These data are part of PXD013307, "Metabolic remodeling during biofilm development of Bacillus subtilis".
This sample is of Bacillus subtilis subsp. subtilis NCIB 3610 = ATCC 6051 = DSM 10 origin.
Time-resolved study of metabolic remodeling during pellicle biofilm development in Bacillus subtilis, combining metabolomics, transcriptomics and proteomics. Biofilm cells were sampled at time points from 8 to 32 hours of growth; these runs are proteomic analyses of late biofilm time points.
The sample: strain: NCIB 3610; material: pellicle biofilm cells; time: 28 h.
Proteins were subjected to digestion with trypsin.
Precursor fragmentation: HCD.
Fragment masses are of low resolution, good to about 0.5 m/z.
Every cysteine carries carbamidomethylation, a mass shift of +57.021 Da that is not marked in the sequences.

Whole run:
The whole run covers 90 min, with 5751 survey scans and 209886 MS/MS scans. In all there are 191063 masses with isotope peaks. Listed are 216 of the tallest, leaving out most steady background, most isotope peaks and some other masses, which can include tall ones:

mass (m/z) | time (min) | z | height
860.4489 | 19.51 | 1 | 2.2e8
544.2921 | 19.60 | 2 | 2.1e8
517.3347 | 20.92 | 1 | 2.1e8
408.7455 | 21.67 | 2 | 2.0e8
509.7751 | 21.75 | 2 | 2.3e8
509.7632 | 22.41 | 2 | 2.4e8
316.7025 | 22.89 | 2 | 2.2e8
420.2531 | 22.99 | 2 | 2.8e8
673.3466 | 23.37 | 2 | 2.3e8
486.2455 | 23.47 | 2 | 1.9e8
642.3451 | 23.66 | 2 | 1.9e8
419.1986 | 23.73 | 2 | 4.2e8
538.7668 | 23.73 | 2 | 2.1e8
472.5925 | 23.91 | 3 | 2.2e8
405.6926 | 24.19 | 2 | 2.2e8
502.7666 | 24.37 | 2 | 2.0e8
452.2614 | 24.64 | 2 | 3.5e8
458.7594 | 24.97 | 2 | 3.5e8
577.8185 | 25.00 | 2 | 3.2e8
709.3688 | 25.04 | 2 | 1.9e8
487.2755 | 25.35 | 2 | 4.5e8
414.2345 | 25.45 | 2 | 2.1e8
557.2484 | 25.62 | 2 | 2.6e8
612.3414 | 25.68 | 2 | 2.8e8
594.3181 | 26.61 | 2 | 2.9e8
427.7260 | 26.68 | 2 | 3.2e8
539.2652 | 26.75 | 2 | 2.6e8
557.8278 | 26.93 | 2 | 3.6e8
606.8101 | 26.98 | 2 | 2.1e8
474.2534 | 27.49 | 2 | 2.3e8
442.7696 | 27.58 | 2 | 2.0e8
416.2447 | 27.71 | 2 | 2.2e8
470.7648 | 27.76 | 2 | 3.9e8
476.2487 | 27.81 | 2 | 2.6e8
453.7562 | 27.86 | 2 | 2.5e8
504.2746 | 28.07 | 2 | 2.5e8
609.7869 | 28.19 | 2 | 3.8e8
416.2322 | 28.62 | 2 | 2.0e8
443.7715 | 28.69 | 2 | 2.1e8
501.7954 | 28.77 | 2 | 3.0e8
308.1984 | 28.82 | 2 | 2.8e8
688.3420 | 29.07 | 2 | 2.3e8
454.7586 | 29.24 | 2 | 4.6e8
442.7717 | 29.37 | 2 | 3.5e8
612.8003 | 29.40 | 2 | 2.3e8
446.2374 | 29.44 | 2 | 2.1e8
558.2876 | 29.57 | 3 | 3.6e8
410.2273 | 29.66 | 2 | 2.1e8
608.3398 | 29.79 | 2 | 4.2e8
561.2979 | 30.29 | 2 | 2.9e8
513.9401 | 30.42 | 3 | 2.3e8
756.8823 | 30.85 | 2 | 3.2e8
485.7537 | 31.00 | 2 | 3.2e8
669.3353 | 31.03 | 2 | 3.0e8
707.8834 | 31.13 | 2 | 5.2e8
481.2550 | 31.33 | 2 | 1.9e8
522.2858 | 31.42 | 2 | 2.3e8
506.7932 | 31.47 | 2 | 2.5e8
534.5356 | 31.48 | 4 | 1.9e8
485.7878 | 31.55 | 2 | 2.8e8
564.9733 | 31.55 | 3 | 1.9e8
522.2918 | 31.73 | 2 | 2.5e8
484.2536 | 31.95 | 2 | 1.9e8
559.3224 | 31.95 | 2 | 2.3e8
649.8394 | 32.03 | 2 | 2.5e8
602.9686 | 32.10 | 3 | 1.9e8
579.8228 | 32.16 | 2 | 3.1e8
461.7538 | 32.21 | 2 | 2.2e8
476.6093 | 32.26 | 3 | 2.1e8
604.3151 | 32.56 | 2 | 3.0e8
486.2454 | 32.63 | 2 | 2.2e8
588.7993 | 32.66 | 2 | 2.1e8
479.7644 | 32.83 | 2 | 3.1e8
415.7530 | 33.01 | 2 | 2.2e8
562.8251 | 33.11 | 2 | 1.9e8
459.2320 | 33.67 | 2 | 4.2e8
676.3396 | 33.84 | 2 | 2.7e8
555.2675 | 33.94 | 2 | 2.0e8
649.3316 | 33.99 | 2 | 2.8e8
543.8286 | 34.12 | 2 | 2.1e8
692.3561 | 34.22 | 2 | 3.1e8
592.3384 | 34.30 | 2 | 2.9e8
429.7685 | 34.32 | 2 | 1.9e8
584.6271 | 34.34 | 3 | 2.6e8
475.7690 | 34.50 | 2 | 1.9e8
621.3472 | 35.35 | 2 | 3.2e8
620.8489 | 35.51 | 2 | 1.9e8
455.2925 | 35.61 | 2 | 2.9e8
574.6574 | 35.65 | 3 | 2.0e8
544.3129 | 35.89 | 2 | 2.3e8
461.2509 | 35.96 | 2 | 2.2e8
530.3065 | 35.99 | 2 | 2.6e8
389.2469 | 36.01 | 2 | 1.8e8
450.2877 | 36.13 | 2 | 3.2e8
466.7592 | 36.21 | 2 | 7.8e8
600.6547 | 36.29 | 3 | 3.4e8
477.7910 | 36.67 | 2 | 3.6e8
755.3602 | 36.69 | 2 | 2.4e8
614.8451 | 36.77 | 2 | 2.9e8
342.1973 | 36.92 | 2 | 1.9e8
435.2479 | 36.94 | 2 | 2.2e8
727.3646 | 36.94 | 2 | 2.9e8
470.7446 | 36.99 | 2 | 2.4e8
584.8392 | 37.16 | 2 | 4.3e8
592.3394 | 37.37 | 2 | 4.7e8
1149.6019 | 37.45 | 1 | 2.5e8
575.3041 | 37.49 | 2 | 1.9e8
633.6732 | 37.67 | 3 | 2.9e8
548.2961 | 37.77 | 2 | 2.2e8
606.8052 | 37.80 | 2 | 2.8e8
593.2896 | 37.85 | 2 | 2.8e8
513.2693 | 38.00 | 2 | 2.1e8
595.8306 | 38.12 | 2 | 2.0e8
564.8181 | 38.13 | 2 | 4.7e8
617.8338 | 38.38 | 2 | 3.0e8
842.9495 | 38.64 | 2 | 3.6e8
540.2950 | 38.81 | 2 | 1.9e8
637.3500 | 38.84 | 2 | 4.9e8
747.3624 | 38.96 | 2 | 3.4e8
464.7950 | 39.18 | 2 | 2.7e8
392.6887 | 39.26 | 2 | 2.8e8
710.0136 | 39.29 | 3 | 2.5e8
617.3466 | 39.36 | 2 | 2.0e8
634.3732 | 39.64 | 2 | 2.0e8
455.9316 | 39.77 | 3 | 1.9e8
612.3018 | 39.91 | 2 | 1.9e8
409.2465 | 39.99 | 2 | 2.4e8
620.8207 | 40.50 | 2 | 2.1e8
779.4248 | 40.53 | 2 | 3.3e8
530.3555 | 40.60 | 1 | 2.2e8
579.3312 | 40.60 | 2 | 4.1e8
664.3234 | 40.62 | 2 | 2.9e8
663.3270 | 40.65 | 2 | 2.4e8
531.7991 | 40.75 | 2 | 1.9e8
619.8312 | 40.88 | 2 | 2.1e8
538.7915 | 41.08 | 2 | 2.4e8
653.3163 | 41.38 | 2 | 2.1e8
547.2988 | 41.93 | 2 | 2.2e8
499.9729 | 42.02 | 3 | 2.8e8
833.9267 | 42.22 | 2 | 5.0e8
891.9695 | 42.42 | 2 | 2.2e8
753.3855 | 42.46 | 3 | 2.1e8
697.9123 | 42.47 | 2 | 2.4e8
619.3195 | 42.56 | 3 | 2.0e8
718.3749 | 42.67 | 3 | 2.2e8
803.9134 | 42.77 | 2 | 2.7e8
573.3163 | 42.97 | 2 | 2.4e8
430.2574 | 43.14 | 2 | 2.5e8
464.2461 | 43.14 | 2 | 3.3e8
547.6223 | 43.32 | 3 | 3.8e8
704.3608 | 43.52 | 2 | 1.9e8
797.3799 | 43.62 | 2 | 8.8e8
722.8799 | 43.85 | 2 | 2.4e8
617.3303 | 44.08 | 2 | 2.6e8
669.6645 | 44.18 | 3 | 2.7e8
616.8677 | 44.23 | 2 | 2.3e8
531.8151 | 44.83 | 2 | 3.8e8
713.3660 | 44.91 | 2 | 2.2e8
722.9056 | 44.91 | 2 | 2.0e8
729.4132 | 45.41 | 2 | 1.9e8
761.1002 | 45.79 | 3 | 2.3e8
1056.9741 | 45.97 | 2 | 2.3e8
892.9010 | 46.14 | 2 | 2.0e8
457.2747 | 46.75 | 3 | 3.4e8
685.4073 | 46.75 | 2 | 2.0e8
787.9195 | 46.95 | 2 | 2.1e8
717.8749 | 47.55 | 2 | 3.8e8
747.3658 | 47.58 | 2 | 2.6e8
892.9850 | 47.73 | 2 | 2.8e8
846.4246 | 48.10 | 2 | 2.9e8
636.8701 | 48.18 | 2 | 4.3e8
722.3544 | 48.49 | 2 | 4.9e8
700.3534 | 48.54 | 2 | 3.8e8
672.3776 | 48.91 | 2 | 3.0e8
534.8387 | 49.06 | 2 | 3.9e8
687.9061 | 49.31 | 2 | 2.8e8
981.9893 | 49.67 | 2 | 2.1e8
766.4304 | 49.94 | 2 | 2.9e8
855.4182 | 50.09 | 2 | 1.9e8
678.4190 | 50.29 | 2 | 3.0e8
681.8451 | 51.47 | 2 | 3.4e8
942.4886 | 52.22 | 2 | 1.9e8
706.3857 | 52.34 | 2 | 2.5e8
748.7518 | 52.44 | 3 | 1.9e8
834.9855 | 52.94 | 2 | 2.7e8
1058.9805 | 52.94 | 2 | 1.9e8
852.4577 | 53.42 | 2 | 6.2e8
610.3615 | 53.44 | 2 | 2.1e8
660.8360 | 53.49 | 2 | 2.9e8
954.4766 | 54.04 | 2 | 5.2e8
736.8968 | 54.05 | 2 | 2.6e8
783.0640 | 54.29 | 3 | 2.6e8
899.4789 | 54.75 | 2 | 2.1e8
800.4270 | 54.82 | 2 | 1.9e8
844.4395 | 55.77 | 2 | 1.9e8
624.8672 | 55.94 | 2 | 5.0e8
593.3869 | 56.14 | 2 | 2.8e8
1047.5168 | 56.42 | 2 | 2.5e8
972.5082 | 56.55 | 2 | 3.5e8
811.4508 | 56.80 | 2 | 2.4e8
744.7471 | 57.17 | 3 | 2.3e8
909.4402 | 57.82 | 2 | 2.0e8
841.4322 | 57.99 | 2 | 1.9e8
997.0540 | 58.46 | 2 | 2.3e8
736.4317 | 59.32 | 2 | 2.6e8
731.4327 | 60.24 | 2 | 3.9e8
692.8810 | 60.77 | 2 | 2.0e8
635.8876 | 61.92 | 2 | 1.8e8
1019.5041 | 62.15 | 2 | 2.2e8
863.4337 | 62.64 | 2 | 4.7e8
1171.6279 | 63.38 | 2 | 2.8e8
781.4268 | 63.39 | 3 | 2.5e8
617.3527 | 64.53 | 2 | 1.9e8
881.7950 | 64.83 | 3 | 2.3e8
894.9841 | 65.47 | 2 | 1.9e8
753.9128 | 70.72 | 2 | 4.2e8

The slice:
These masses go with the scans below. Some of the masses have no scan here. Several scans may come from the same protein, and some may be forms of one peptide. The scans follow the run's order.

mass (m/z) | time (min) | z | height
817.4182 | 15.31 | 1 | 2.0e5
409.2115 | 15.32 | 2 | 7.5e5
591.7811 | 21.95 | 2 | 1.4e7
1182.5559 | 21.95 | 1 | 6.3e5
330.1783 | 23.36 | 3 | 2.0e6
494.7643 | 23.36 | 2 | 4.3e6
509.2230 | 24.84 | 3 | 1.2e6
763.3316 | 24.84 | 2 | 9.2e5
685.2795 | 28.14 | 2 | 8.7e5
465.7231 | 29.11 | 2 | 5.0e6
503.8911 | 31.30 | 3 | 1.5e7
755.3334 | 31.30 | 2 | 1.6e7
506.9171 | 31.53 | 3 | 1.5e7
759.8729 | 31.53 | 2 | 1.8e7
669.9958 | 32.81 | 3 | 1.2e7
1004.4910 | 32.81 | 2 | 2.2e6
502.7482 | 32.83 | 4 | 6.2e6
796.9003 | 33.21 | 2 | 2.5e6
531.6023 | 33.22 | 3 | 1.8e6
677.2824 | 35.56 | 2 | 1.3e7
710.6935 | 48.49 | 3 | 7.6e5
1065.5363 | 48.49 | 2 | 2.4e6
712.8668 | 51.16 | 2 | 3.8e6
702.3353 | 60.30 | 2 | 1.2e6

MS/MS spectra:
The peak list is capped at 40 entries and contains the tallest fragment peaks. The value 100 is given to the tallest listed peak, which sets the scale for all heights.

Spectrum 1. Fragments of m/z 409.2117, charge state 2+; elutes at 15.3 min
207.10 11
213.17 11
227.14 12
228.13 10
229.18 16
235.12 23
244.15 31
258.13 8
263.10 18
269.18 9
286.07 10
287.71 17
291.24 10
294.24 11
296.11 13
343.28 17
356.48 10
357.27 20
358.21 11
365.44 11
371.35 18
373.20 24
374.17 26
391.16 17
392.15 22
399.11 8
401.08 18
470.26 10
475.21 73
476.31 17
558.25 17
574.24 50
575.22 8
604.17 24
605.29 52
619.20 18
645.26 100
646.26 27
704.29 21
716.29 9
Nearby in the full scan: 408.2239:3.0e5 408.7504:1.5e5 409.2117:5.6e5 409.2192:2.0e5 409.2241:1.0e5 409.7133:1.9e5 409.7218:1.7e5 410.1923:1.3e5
Peptide matches:
* TAAVGNER | 98%
Protein: Probable anti-sigma-M factor YhdL (yhdL, O07581)
Ion assignments: 475.21 = y4, 574.24 = y5, 287.71 = y5^2+, 645.26 = y6, 716.29 = y7, 244.15 = b3, 343.28 = b4, 476.31 = y4 isotope, 575.22 = y5 isotope, 646.26 = y6 isotope

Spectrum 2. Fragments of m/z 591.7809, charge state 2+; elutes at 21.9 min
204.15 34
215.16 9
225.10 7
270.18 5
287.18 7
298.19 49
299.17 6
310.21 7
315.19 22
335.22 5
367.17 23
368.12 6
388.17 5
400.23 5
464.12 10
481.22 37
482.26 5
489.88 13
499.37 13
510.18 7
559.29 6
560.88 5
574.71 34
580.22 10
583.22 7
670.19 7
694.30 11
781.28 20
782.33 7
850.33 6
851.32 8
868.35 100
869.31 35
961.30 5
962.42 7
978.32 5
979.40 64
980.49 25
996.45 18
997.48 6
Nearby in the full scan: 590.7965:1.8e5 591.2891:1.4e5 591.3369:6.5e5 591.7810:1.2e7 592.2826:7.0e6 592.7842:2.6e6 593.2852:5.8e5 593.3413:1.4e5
Peptide matches:
* WQSSNVNGYK | 99%
Protein: UDP-glucose 4-epimerase (galE, P55180)
Ion assignments: 310.21 = y2, 367.17 = y3, 481.22 = y4, 580.22 = y5, 694.30 = y6, 781.28 = y7, 868.35 = y8, 996.45 = y9, 315.19 = b2, 464.12 = y4-NH3, 850.33 = y8-H2O, 851.32 = y8-NH3, 979.40 = y9-NH3, 489.88 = y9-H2O^2+, 298.19 = b2-NH3, 287.18 = a2, 368.12 = y3 isotope, 482.26 = y4 isotope, 782.33 = y7 isotope, 869.31 = y8 isotope, 980.49 = y9-NH3 isotope, 997.48 = y9 isotope

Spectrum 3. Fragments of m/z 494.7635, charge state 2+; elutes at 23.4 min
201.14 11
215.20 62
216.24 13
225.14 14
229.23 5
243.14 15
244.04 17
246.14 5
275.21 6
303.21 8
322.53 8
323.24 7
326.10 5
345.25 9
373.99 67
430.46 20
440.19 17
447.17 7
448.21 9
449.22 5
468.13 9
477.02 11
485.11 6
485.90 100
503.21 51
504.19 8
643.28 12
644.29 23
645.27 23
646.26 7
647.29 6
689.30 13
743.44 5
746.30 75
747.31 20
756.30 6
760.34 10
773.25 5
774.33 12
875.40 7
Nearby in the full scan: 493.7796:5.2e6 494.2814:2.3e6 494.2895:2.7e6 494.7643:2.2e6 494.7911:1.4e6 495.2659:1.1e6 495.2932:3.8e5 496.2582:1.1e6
Peptide matches:
* ELGWEAKR | 99%
Protein: UDP-glucose 4-epimerase (galE, P55180)
Ion assignments: 303.21 = y2, 503.21 = y4, 689.30 = y5, 345.25 = y5^2+, 746.30 = y6, 430.46 = y7^2+, 243.14 = b2, 485.11 = y4-H2O, 225.14 = b2-H2O, 468.13 = b4-H2O, 215.20 = a2, 373.99 = y3 or y6^2+, 485.90 = parent-H2O^2+, 504.19 = y4 isotope, 747.31 = y6 isotope

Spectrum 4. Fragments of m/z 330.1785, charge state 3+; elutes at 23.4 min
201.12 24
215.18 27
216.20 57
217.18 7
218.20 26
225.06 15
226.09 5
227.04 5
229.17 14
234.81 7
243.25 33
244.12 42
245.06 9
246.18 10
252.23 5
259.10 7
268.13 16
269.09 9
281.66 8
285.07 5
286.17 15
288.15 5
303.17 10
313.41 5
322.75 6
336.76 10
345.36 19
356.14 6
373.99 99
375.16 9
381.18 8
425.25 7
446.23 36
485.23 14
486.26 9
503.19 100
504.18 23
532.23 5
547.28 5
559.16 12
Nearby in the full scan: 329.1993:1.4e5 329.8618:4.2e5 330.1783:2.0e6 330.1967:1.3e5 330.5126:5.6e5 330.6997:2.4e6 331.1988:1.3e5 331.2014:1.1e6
The same neutral mass as scan 3, in a different charge state and at about the same time. Shared peaks include scan 3's y2, y4 and y5^2+.
Peptide matches:
* ELGWEAKR | 99%
Protein: UDP-glucose 4-epimerase (galE, P55180)
Ion assignments: 303.17 = y2, 503.19 = y4, 252.23 = y4^2+, 345.36 = y5^2+, 244.12 = b4^2+, 286.17 = y2-NH3, 215.18 = a2, 373.99 = y6^2+ or y3, 504.18 = y4 isotope

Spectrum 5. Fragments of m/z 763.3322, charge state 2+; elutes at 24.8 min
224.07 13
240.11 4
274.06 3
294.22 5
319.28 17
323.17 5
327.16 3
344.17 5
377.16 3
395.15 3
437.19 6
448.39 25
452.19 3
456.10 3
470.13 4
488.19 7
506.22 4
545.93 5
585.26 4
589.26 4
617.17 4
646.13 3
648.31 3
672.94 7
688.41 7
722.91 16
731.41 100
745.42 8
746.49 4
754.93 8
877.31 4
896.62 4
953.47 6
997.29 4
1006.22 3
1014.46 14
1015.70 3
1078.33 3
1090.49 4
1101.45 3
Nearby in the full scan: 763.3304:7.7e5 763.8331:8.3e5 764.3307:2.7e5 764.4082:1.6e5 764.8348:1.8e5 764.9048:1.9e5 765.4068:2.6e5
Peptide matches:
* RGLEEM[+15.9949]CADSWR | 90%
Protein: UDP-glucose 4-epimerase (galE, P55180)
Ion assignments: 448.39 = y3, 327.16 = b3, 456.10 = b4, 585.26 = b5, 1078.33 = b9, 344.17 = y2-NH3

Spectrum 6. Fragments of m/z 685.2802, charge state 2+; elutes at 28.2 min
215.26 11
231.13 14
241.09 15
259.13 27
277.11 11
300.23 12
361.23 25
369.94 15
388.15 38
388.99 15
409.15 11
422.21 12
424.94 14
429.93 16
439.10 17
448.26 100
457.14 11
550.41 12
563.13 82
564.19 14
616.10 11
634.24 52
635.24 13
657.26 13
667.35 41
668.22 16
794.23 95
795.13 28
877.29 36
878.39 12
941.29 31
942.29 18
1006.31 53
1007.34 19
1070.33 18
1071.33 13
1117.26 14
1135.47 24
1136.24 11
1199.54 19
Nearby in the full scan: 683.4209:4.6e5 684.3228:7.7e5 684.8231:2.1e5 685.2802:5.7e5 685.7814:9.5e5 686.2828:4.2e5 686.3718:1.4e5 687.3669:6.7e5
Peptide matches:
* GLEEM[+15.9949]CADSWR | 99%
Protein: UDP-glucose 4-epimerase (galE, P55180)
Ion assignments: 361.23 = y2, 448.26 = y3, 563.13 = y4, 634.24 = y5, 794.23 = y6, 941.29 = y7, 1070.33 = y8, 1199.54 = y9, 300.23 = b3, 564.19 = y4 isotope, 635.24 = y5 isotope, 795.13 = y6 isotope, 942.29 = y7 isotope, 1071.33 = y8 isotope

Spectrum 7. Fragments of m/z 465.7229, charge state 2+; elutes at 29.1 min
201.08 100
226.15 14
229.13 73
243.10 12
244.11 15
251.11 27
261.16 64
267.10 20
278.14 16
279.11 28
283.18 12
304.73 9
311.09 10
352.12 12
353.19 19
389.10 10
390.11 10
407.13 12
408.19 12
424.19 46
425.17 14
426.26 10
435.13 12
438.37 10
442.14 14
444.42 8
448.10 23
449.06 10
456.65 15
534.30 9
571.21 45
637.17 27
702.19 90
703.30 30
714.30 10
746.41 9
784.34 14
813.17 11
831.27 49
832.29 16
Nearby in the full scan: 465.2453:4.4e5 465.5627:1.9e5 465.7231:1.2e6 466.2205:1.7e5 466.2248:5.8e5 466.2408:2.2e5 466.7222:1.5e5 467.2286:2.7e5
Peptide matches:
* VEMFYNK | 98%
Protein: Probable anti-sigma-M factor YhdL (yhdL, O07581)
Ion assignments: 261.16 = y2, 424.19 = y3, 571.21 = y4, 702.19 = y5, 831.27 = y6, 229.13 = b2, 784.34 = b6, 243.10 = y2-H2O, 244.11 = y2-NH3, 201.08 = a2, 407.13 = y3-NH3 or y6-H2O^2+, 456.65 = parent-H2O^2+, 425.17 = y3 isotope, 703.30 = y5 isotope, 832.29 = y6 isotope

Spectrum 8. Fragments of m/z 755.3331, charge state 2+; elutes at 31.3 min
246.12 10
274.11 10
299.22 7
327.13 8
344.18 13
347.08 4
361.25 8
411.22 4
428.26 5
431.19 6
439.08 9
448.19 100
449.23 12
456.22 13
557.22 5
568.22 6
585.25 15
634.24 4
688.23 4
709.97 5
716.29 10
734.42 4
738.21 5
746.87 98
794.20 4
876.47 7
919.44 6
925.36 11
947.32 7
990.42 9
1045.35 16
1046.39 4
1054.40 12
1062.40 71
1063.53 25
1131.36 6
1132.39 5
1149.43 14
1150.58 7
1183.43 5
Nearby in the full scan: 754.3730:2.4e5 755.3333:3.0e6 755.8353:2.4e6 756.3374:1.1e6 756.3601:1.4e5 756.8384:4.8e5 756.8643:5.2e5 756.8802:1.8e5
Against scan 5, this peptide measures about 16.00 Da lighter. The peaks in common include scan 5's b3, b4, b5 and y3. Shifted by that mass: that scan's b9 to 1062.40.
Peptide matches:
* RGLEEMCADSWR | 99%
Protein: UDP-glucose 4-epimerase (galE, P55180)
Ion assignments: 361.25 = y2, 448.19 = y3, 634.24 = y5, 794.20 = y6, 925.36 = y7, 1054.40 = y8, 1183.43 = y9, 327.13 = b3, 456.22 = b4, 585.25 = b5, 716.29 = b6, 876.47 = b7, 947.32 = b8, 1062.40 = b9, 1149.43 = b10, 344.18 = y2-NH3, 431.19 = y3-NH3, 568.22 = b5-NH3, 1045.35 = b9-NH3, 1131.36 = b10-H2O, 299.22 = a3, 428.26 = a4, 557.22 = a5, 688.23 = a6, 919.44 = a8, 439.08 = b4-NH3 or b7^2+, 449.23 = y3 isotope, 1046.39 = b9-NH3 isotope, 1063.53 = b9 isotope, 1150.58 = b10 isotope

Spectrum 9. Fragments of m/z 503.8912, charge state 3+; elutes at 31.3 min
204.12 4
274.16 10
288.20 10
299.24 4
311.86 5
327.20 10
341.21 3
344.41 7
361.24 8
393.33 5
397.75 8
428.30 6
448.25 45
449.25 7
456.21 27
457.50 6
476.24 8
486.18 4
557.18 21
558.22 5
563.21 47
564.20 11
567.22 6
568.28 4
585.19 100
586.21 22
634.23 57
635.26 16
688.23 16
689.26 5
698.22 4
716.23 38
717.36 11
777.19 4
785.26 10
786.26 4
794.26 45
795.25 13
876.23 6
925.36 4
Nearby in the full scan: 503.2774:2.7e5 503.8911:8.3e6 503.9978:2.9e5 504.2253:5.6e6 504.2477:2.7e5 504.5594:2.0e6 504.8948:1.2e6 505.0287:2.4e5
Same neutral mass as scan 8, in a different charge state and at about the same time. The peaks in common include scan 8's b5, b6, b7, y2, y3, y5, y6 and y7.
Peptide matches:
* RGLEEMCADSWR | 99%
Protein: UDP-glucose 4-epimerase (galE, P55180)
Ion assignments: 361.24 = y2, 448.25 = y3, 563.21 = y4, 634.23 = y5, 794.26 = y6, 397.75 = y6^2+, 925.36 = y7, 327.20 = b3, 456.21 = b4, 585.19 = b5, 716.23 = b6, 876.23 = b7, 567.22 = b5-H2O, 698.22 = b6-H2O, 299.24 = a3, 428.30 = a4, 557.18 = a5, 449.25 = y3 isotope, 564.20 = y4 isotope, 586.21 = b5 isotope, 635.26 = y5 isotope, 717.36 = b6 isotope, 795.25 = y6 isotope

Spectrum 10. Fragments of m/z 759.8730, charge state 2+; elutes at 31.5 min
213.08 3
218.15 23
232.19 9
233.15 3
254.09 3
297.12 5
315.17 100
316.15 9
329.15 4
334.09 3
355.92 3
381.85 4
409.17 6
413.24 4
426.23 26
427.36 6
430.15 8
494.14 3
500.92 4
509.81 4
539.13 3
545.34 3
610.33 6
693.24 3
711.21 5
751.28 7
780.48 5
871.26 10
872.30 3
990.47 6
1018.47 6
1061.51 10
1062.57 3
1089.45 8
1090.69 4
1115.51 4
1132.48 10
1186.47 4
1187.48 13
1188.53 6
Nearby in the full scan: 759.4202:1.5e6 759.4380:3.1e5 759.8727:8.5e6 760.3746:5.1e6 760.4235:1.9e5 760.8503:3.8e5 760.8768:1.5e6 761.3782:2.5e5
Peptide matches:
* RPGDIATCFADPAK | 99%
Protein: UDP-glucose 4-epimerase (galE, P55180)
Ion assignments: 218.15 = y2, 315.17 = y3, 430.15 = y4, 254.09 = b2, 426.23 = b4, 539.13 = b5, 610.33 = b6, 711.21 = b7, 871.26 = b8, 1018.47 = b9, 1089.45 = b10, 297.12 = y3-H2O, 413.24 = y4-NH3, 409.17 = b4-NH3, 1186.47 = b11-H2O, 1187.48 = b11-NH3, 990.47 = a9, 1061.51 = a10, 427.36 = b4 isotope, 872.30 = b8 isotope, 1188.53 = b11-NH3 isotope

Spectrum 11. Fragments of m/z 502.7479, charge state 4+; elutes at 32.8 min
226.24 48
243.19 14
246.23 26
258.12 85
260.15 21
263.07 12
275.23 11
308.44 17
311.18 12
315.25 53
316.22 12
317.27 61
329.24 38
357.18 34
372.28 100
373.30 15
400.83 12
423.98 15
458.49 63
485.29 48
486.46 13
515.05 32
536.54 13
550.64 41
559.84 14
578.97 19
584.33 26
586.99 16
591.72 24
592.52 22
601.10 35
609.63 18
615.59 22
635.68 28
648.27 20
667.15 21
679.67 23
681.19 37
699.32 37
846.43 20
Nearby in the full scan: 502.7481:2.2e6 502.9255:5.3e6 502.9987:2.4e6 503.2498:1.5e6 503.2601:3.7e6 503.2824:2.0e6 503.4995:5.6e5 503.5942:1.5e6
Peptide matches:
* FADRRPGDIATCFADPAK | 90%
Protein: UDP-glucose 4-epimerase (galE, P55180)
Ion assignments: 315.25 = y3, 648.27 = y6, 372.28 = b6^2+, 458.49 = b8^2+, 515.05 = b9^2+, 550.64 = b10^2+, 601.10 = b11^2+, 681.19 = b12^2+

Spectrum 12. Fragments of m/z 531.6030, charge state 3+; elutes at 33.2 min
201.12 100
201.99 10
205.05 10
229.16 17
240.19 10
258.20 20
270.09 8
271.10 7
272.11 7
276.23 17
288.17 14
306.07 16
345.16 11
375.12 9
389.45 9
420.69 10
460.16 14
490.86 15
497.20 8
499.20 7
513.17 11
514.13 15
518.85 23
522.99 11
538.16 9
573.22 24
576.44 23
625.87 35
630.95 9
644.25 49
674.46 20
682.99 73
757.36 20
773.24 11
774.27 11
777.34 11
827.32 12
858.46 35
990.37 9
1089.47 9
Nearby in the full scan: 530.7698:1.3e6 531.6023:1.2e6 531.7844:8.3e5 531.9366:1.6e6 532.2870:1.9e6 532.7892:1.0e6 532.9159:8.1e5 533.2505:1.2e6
Peptide matches:
* DLNVDNRLDYVEK | 99%
Protein: Probable anti-sigma-M factor YhdL (yhdL, O07581)
Ion assignments: 276.23 = y2, 375.12 = y3, 538.16 = y4, 518.85 = y8^2+, 576.44 = y9^2+, 625.87 = y10^2+, 682.99 = y11^2+, 229.16 = b2, 827.32 = b7, 258.20 = y2-H2O, 201.12 = a2

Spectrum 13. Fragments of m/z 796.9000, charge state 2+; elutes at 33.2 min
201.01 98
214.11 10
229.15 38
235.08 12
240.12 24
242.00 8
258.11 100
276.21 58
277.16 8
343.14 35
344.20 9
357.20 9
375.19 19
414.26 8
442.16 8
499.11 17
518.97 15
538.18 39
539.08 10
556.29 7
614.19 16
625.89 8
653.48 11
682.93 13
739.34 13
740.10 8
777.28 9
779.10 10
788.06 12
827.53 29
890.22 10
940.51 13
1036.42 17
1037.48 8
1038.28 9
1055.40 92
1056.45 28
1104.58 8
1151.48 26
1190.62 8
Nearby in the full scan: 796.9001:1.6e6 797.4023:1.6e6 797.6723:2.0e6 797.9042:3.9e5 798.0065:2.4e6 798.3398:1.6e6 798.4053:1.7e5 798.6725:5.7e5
The same neutral mass as scan 12, in a different charge state and at about the same time. Shared peaks include scan 12's b2, b7, y2, y3, y4, y8^2+, y10^2+ and y11^2+.
Peptide matches:
* DLNVDNRLDYVEK | 99%
Protein: Probable anti-sigma-M factor YhdL (yhdL, O07581)
Ion assignments: 276.21 = y2, 375.19 = y3, 538.18 = y4, 653.48 = y5, 1036.42 = y8, 518.97 = y8^2+, 1151.48 = y9, 625.89 = y10^2+, 682.93 = y11^2+, 739.34 = y12^2+, 229.15 = b2, 343.14 = b3, 442.16 = b4, 827.53 = b7, 940.51 = b8, 1055.40 = b9, 258.11 = y2-H2O, 357.20 = y3-H2O, 201.01 = a2, 414.26 = a4, 788.06 = parent-H2O^2+, 539.08 = y4 isotope, 1056.45 = b9 isotope

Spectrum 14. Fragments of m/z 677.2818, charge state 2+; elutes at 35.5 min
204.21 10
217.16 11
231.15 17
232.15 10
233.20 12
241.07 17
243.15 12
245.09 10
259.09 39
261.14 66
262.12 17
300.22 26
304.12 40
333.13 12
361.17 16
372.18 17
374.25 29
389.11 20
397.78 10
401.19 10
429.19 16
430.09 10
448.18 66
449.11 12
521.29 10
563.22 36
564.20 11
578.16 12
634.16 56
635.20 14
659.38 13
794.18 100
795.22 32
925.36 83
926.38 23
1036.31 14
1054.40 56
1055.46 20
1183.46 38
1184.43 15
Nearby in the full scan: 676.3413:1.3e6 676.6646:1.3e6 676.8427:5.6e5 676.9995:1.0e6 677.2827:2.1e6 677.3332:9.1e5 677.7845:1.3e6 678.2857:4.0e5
Compared with scan 6, the neutral mass is about 16.00 Da lighter. The peaks in common include scan 6's b3, y2, y3, y4, y5 and y6. Shifted by that mass: scan 6's y7 to 925.36, y8 to 1054.40, y9 to 1183.46.
Peptide matches:
* GLEEMCADSWR | 99%
Protein: UDP-glucose 4-epimerase (galE, P55180)
Ion assignments: 361.17 = y2, 448.18 = y3, 563.22 = y4, 634.16 = y5, 794.18 = y6, 397.78 = y6^2+, 925.36 = y7, 1054.40 = y8, 1183.46 = y9, 300.22 = b3, 429.19 = b4, 1036.31 = y8-H2O, 401.19 = a4, 449.11 = y3 isotope, 564.20 = y4 isotope, 635.20 = y5 isotope, 795.22 = y6 isotope, 926.38 = y7 isotope, 1055.46 = y8 isotope, 1184.43 = y9 isotope

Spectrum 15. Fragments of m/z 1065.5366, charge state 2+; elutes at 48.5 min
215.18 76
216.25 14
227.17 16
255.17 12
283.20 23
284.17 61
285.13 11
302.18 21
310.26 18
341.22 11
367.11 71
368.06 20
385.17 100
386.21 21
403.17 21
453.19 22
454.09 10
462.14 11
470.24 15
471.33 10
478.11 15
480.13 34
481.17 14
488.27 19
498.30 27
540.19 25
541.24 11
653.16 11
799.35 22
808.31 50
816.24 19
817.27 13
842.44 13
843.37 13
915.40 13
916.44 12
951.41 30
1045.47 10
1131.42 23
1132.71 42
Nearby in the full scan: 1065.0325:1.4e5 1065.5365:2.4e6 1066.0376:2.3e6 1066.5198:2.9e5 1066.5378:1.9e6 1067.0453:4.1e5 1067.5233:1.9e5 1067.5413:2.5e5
Peptide matches:
* TLSTLPEGTVSEVYLSYDR | 99%
Protein: Probable anti-sigma-M factor YhdL (yhdL, O07581)
Ion assignments: 453.19 = y3, 540.19 = y4, 653.16 = y5, 816.24 = y6, 915.40 = y7, 1131.42 = y9, 808.31 = y14^2+, 215.18 = b2, 302.18 = b3, 403.17 = b4, 799.35 = b8, 284.17 = b3-H2O, 385.17 = b4-H2O, 498.30 = b5-H2O, 488.27 = a5, 386.21 = b4-H2O isotope, 541.24 = y4 isotope

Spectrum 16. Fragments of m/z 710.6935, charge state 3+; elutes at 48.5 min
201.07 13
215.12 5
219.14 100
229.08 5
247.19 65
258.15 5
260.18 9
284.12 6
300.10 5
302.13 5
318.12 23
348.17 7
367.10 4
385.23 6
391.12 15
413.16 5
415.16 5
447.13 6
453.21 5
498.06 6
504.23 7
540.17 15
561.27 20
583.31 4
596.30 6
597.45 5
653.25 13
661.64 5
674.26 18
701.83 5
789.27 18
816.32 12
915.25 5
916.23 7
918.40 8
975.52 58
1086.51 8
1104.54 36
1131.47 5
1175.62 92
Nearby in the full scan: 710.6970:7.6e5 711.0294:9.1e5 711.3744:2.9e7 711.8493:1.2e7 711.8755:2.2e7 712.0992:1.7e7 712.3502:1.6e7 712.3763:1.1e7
Same neutral mass as scan 15, at another charge and at about the same time. Recurring here: scan 15's b2, b3, y3, y4, y5, y6 and y9.
Peptide matches:
* TLSTLPEGTVSEVYLSYDR | 90%
Protein: Probable anti-sigma-M factor YhdL (yhdL, O07581)
Ion assignments: 453.21 = y3, 540.17 = y4, 653.25 = y5, 816.32 = y6, 1131.47 = y9, 215.12 = b2, 302.13 = b3, 1086.51 = b11, 284.12 = b3-H2O, 385.23 = b4-H2O

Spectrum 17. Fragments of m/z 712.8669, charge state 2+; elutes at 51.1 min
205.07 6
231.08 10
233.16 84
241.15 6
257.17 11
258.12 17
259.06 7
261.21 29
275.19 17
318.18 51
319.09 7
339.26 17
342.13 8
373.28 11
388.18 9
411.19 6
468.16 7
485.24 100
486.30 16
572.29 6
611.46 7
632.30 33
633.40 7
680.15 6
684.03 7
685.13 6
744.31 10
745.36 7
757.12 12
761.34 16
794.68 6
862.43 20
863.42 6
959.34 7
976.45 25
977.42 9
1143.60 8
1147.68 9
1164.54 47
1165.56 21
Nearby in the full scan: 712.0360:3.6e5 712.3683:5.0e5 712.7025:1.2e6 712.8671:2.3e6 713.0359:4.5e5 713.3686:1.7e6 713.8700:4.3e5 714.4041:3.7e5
Peptide matches:
* LFGMNTEFPLQK | 99%
Protein: Probable anti-sigma-M factor YhdL (yhdL, O07581)
Ion assignments: 275.19 = y2, 388.18 = y3, 485.24 = y4, 632.30 = y5, 761.34 = y6, 862.43 = y7, 976.45 = y8, 1164.54 = y10, 261.21 = b2, 318.18 = b3, 257.17 = y2-H2O, 258.12 = y2-NH3, 468.16 = y4-NH3, 744.31 = y6-NH3, 959.34 = y8-NH3, 233.16 = a2, 486.30 = y4 isotope, 633.40 = y5 isotope, 863.42 = y7 isotope, 977.42 = y8 isotope, 1165.56 = y10 isotope

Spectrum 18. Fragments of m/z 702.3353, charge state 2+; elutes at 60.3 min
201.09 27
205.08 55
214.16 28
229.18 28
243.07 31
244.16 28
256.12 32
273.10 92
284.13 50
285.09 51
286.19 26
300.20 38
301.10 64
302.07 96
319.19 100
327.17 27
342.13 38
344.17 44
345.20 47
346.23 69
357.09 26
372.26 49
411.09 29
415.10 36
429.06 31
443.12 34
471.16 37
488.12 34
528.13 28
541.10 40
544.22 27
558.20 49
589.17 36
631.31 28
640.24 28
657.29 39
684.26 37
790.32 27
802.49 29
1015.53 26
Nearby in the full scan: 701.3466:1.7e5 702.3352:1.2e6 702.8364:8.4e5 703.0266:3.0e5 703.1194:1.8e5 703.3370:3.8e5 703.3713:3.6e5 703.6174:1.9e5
Peptide matches:
* SANVGEVELWNW | 99%
Protein: Probable anti-sigma-M factor YhdL (yhdL, O07581)
Ion assignments: 205.08 = y1, 319.19 = y2, 273.10 = b3, 372.26 = b4, 429.06 = b5, 558.20 = b6, 657.29 = b7, 301.10 = y2-H2O, 1015.53 = y8-NH3, 256.12 = b3-NH3, 411.09 = b5-H2O, 640.24 = b7-NH3, 344.17 = a4

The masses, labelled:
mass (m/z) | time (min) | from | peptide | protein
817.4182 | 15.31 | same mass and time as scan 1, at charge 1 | TAAVGNER | yhdL
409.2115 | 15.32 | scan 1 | TAAVGNER | yhdL
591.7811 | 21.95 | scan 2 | WQSSNVNGYK | galE
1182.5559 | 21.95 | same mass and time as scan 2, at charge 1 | WQSSNVNGYK | galE
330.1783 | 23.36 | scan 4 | ELGWEAKR | galE
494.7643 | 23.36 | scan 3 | ELGWEAKR | galE
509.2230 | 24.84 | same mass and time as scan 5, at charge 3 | RGLEEM[+15.9949]CADSWR | galE
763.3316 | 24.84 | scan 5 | RGLEEM[+15.9949]CADSWR | galE
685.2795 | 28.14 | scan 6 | GLEEM[+15.9949]CADSWR | galE
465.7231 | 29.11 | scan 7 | VEMFYNK | yhdL
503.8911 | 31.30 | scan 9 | RGLEEMCADSWR | galE
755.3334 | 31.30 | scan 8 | RGLEEMCADSWR | galE
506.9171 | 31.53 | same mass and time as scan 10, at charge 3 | RPGDIATCFADPAK | galE
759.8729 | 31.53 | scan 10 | RPGDIATCFADPAK | galE
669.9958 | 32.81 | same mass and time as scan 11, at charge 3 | FADRRPGDIATCFADPAK | galE
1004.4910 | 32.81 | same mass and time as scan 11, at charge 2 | FADRRPGDIATCFADPAK | galE
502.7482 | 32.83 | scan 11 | FADRRPGDIATCFADPAK | galE
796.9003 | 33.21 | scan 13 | DLNVDNRLDYVEK | yhdL
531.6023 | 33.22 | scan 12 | DLNVDNRLDYVEK | yhdL
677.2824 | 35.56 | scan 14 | GLEEMCADSWR | galE
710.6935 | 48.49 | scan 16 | TLSTLPEGTVSEVYLSYDR | yhdL
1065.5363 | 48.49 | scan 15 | TLSTLPEGTVSEVYLSYDR | yhdL
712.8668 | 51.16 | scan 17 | LFGMNTEFPLQK | yhdL
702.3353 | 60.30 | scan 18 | SANVGEVELWNW | yhdL

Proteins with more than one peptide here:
- Scans 1, 7, 12, 13, 15, 16, 17 and 18: 6 peptides of Probable anti-sigma-M factor YhdL (yhdL, O07581). These scans cover residues 137-148, 154-168, 205-223, 307-319 and 347-358 of its 358 residues.
- Scans 2, 3, 4, 5, 6, 8, 9, 10, 11 and 14: 6 peptides of UDP-glucose 4-epimerase (galE, P55180). These scans cover residues 287-304 and 308-336 of its 339 residues.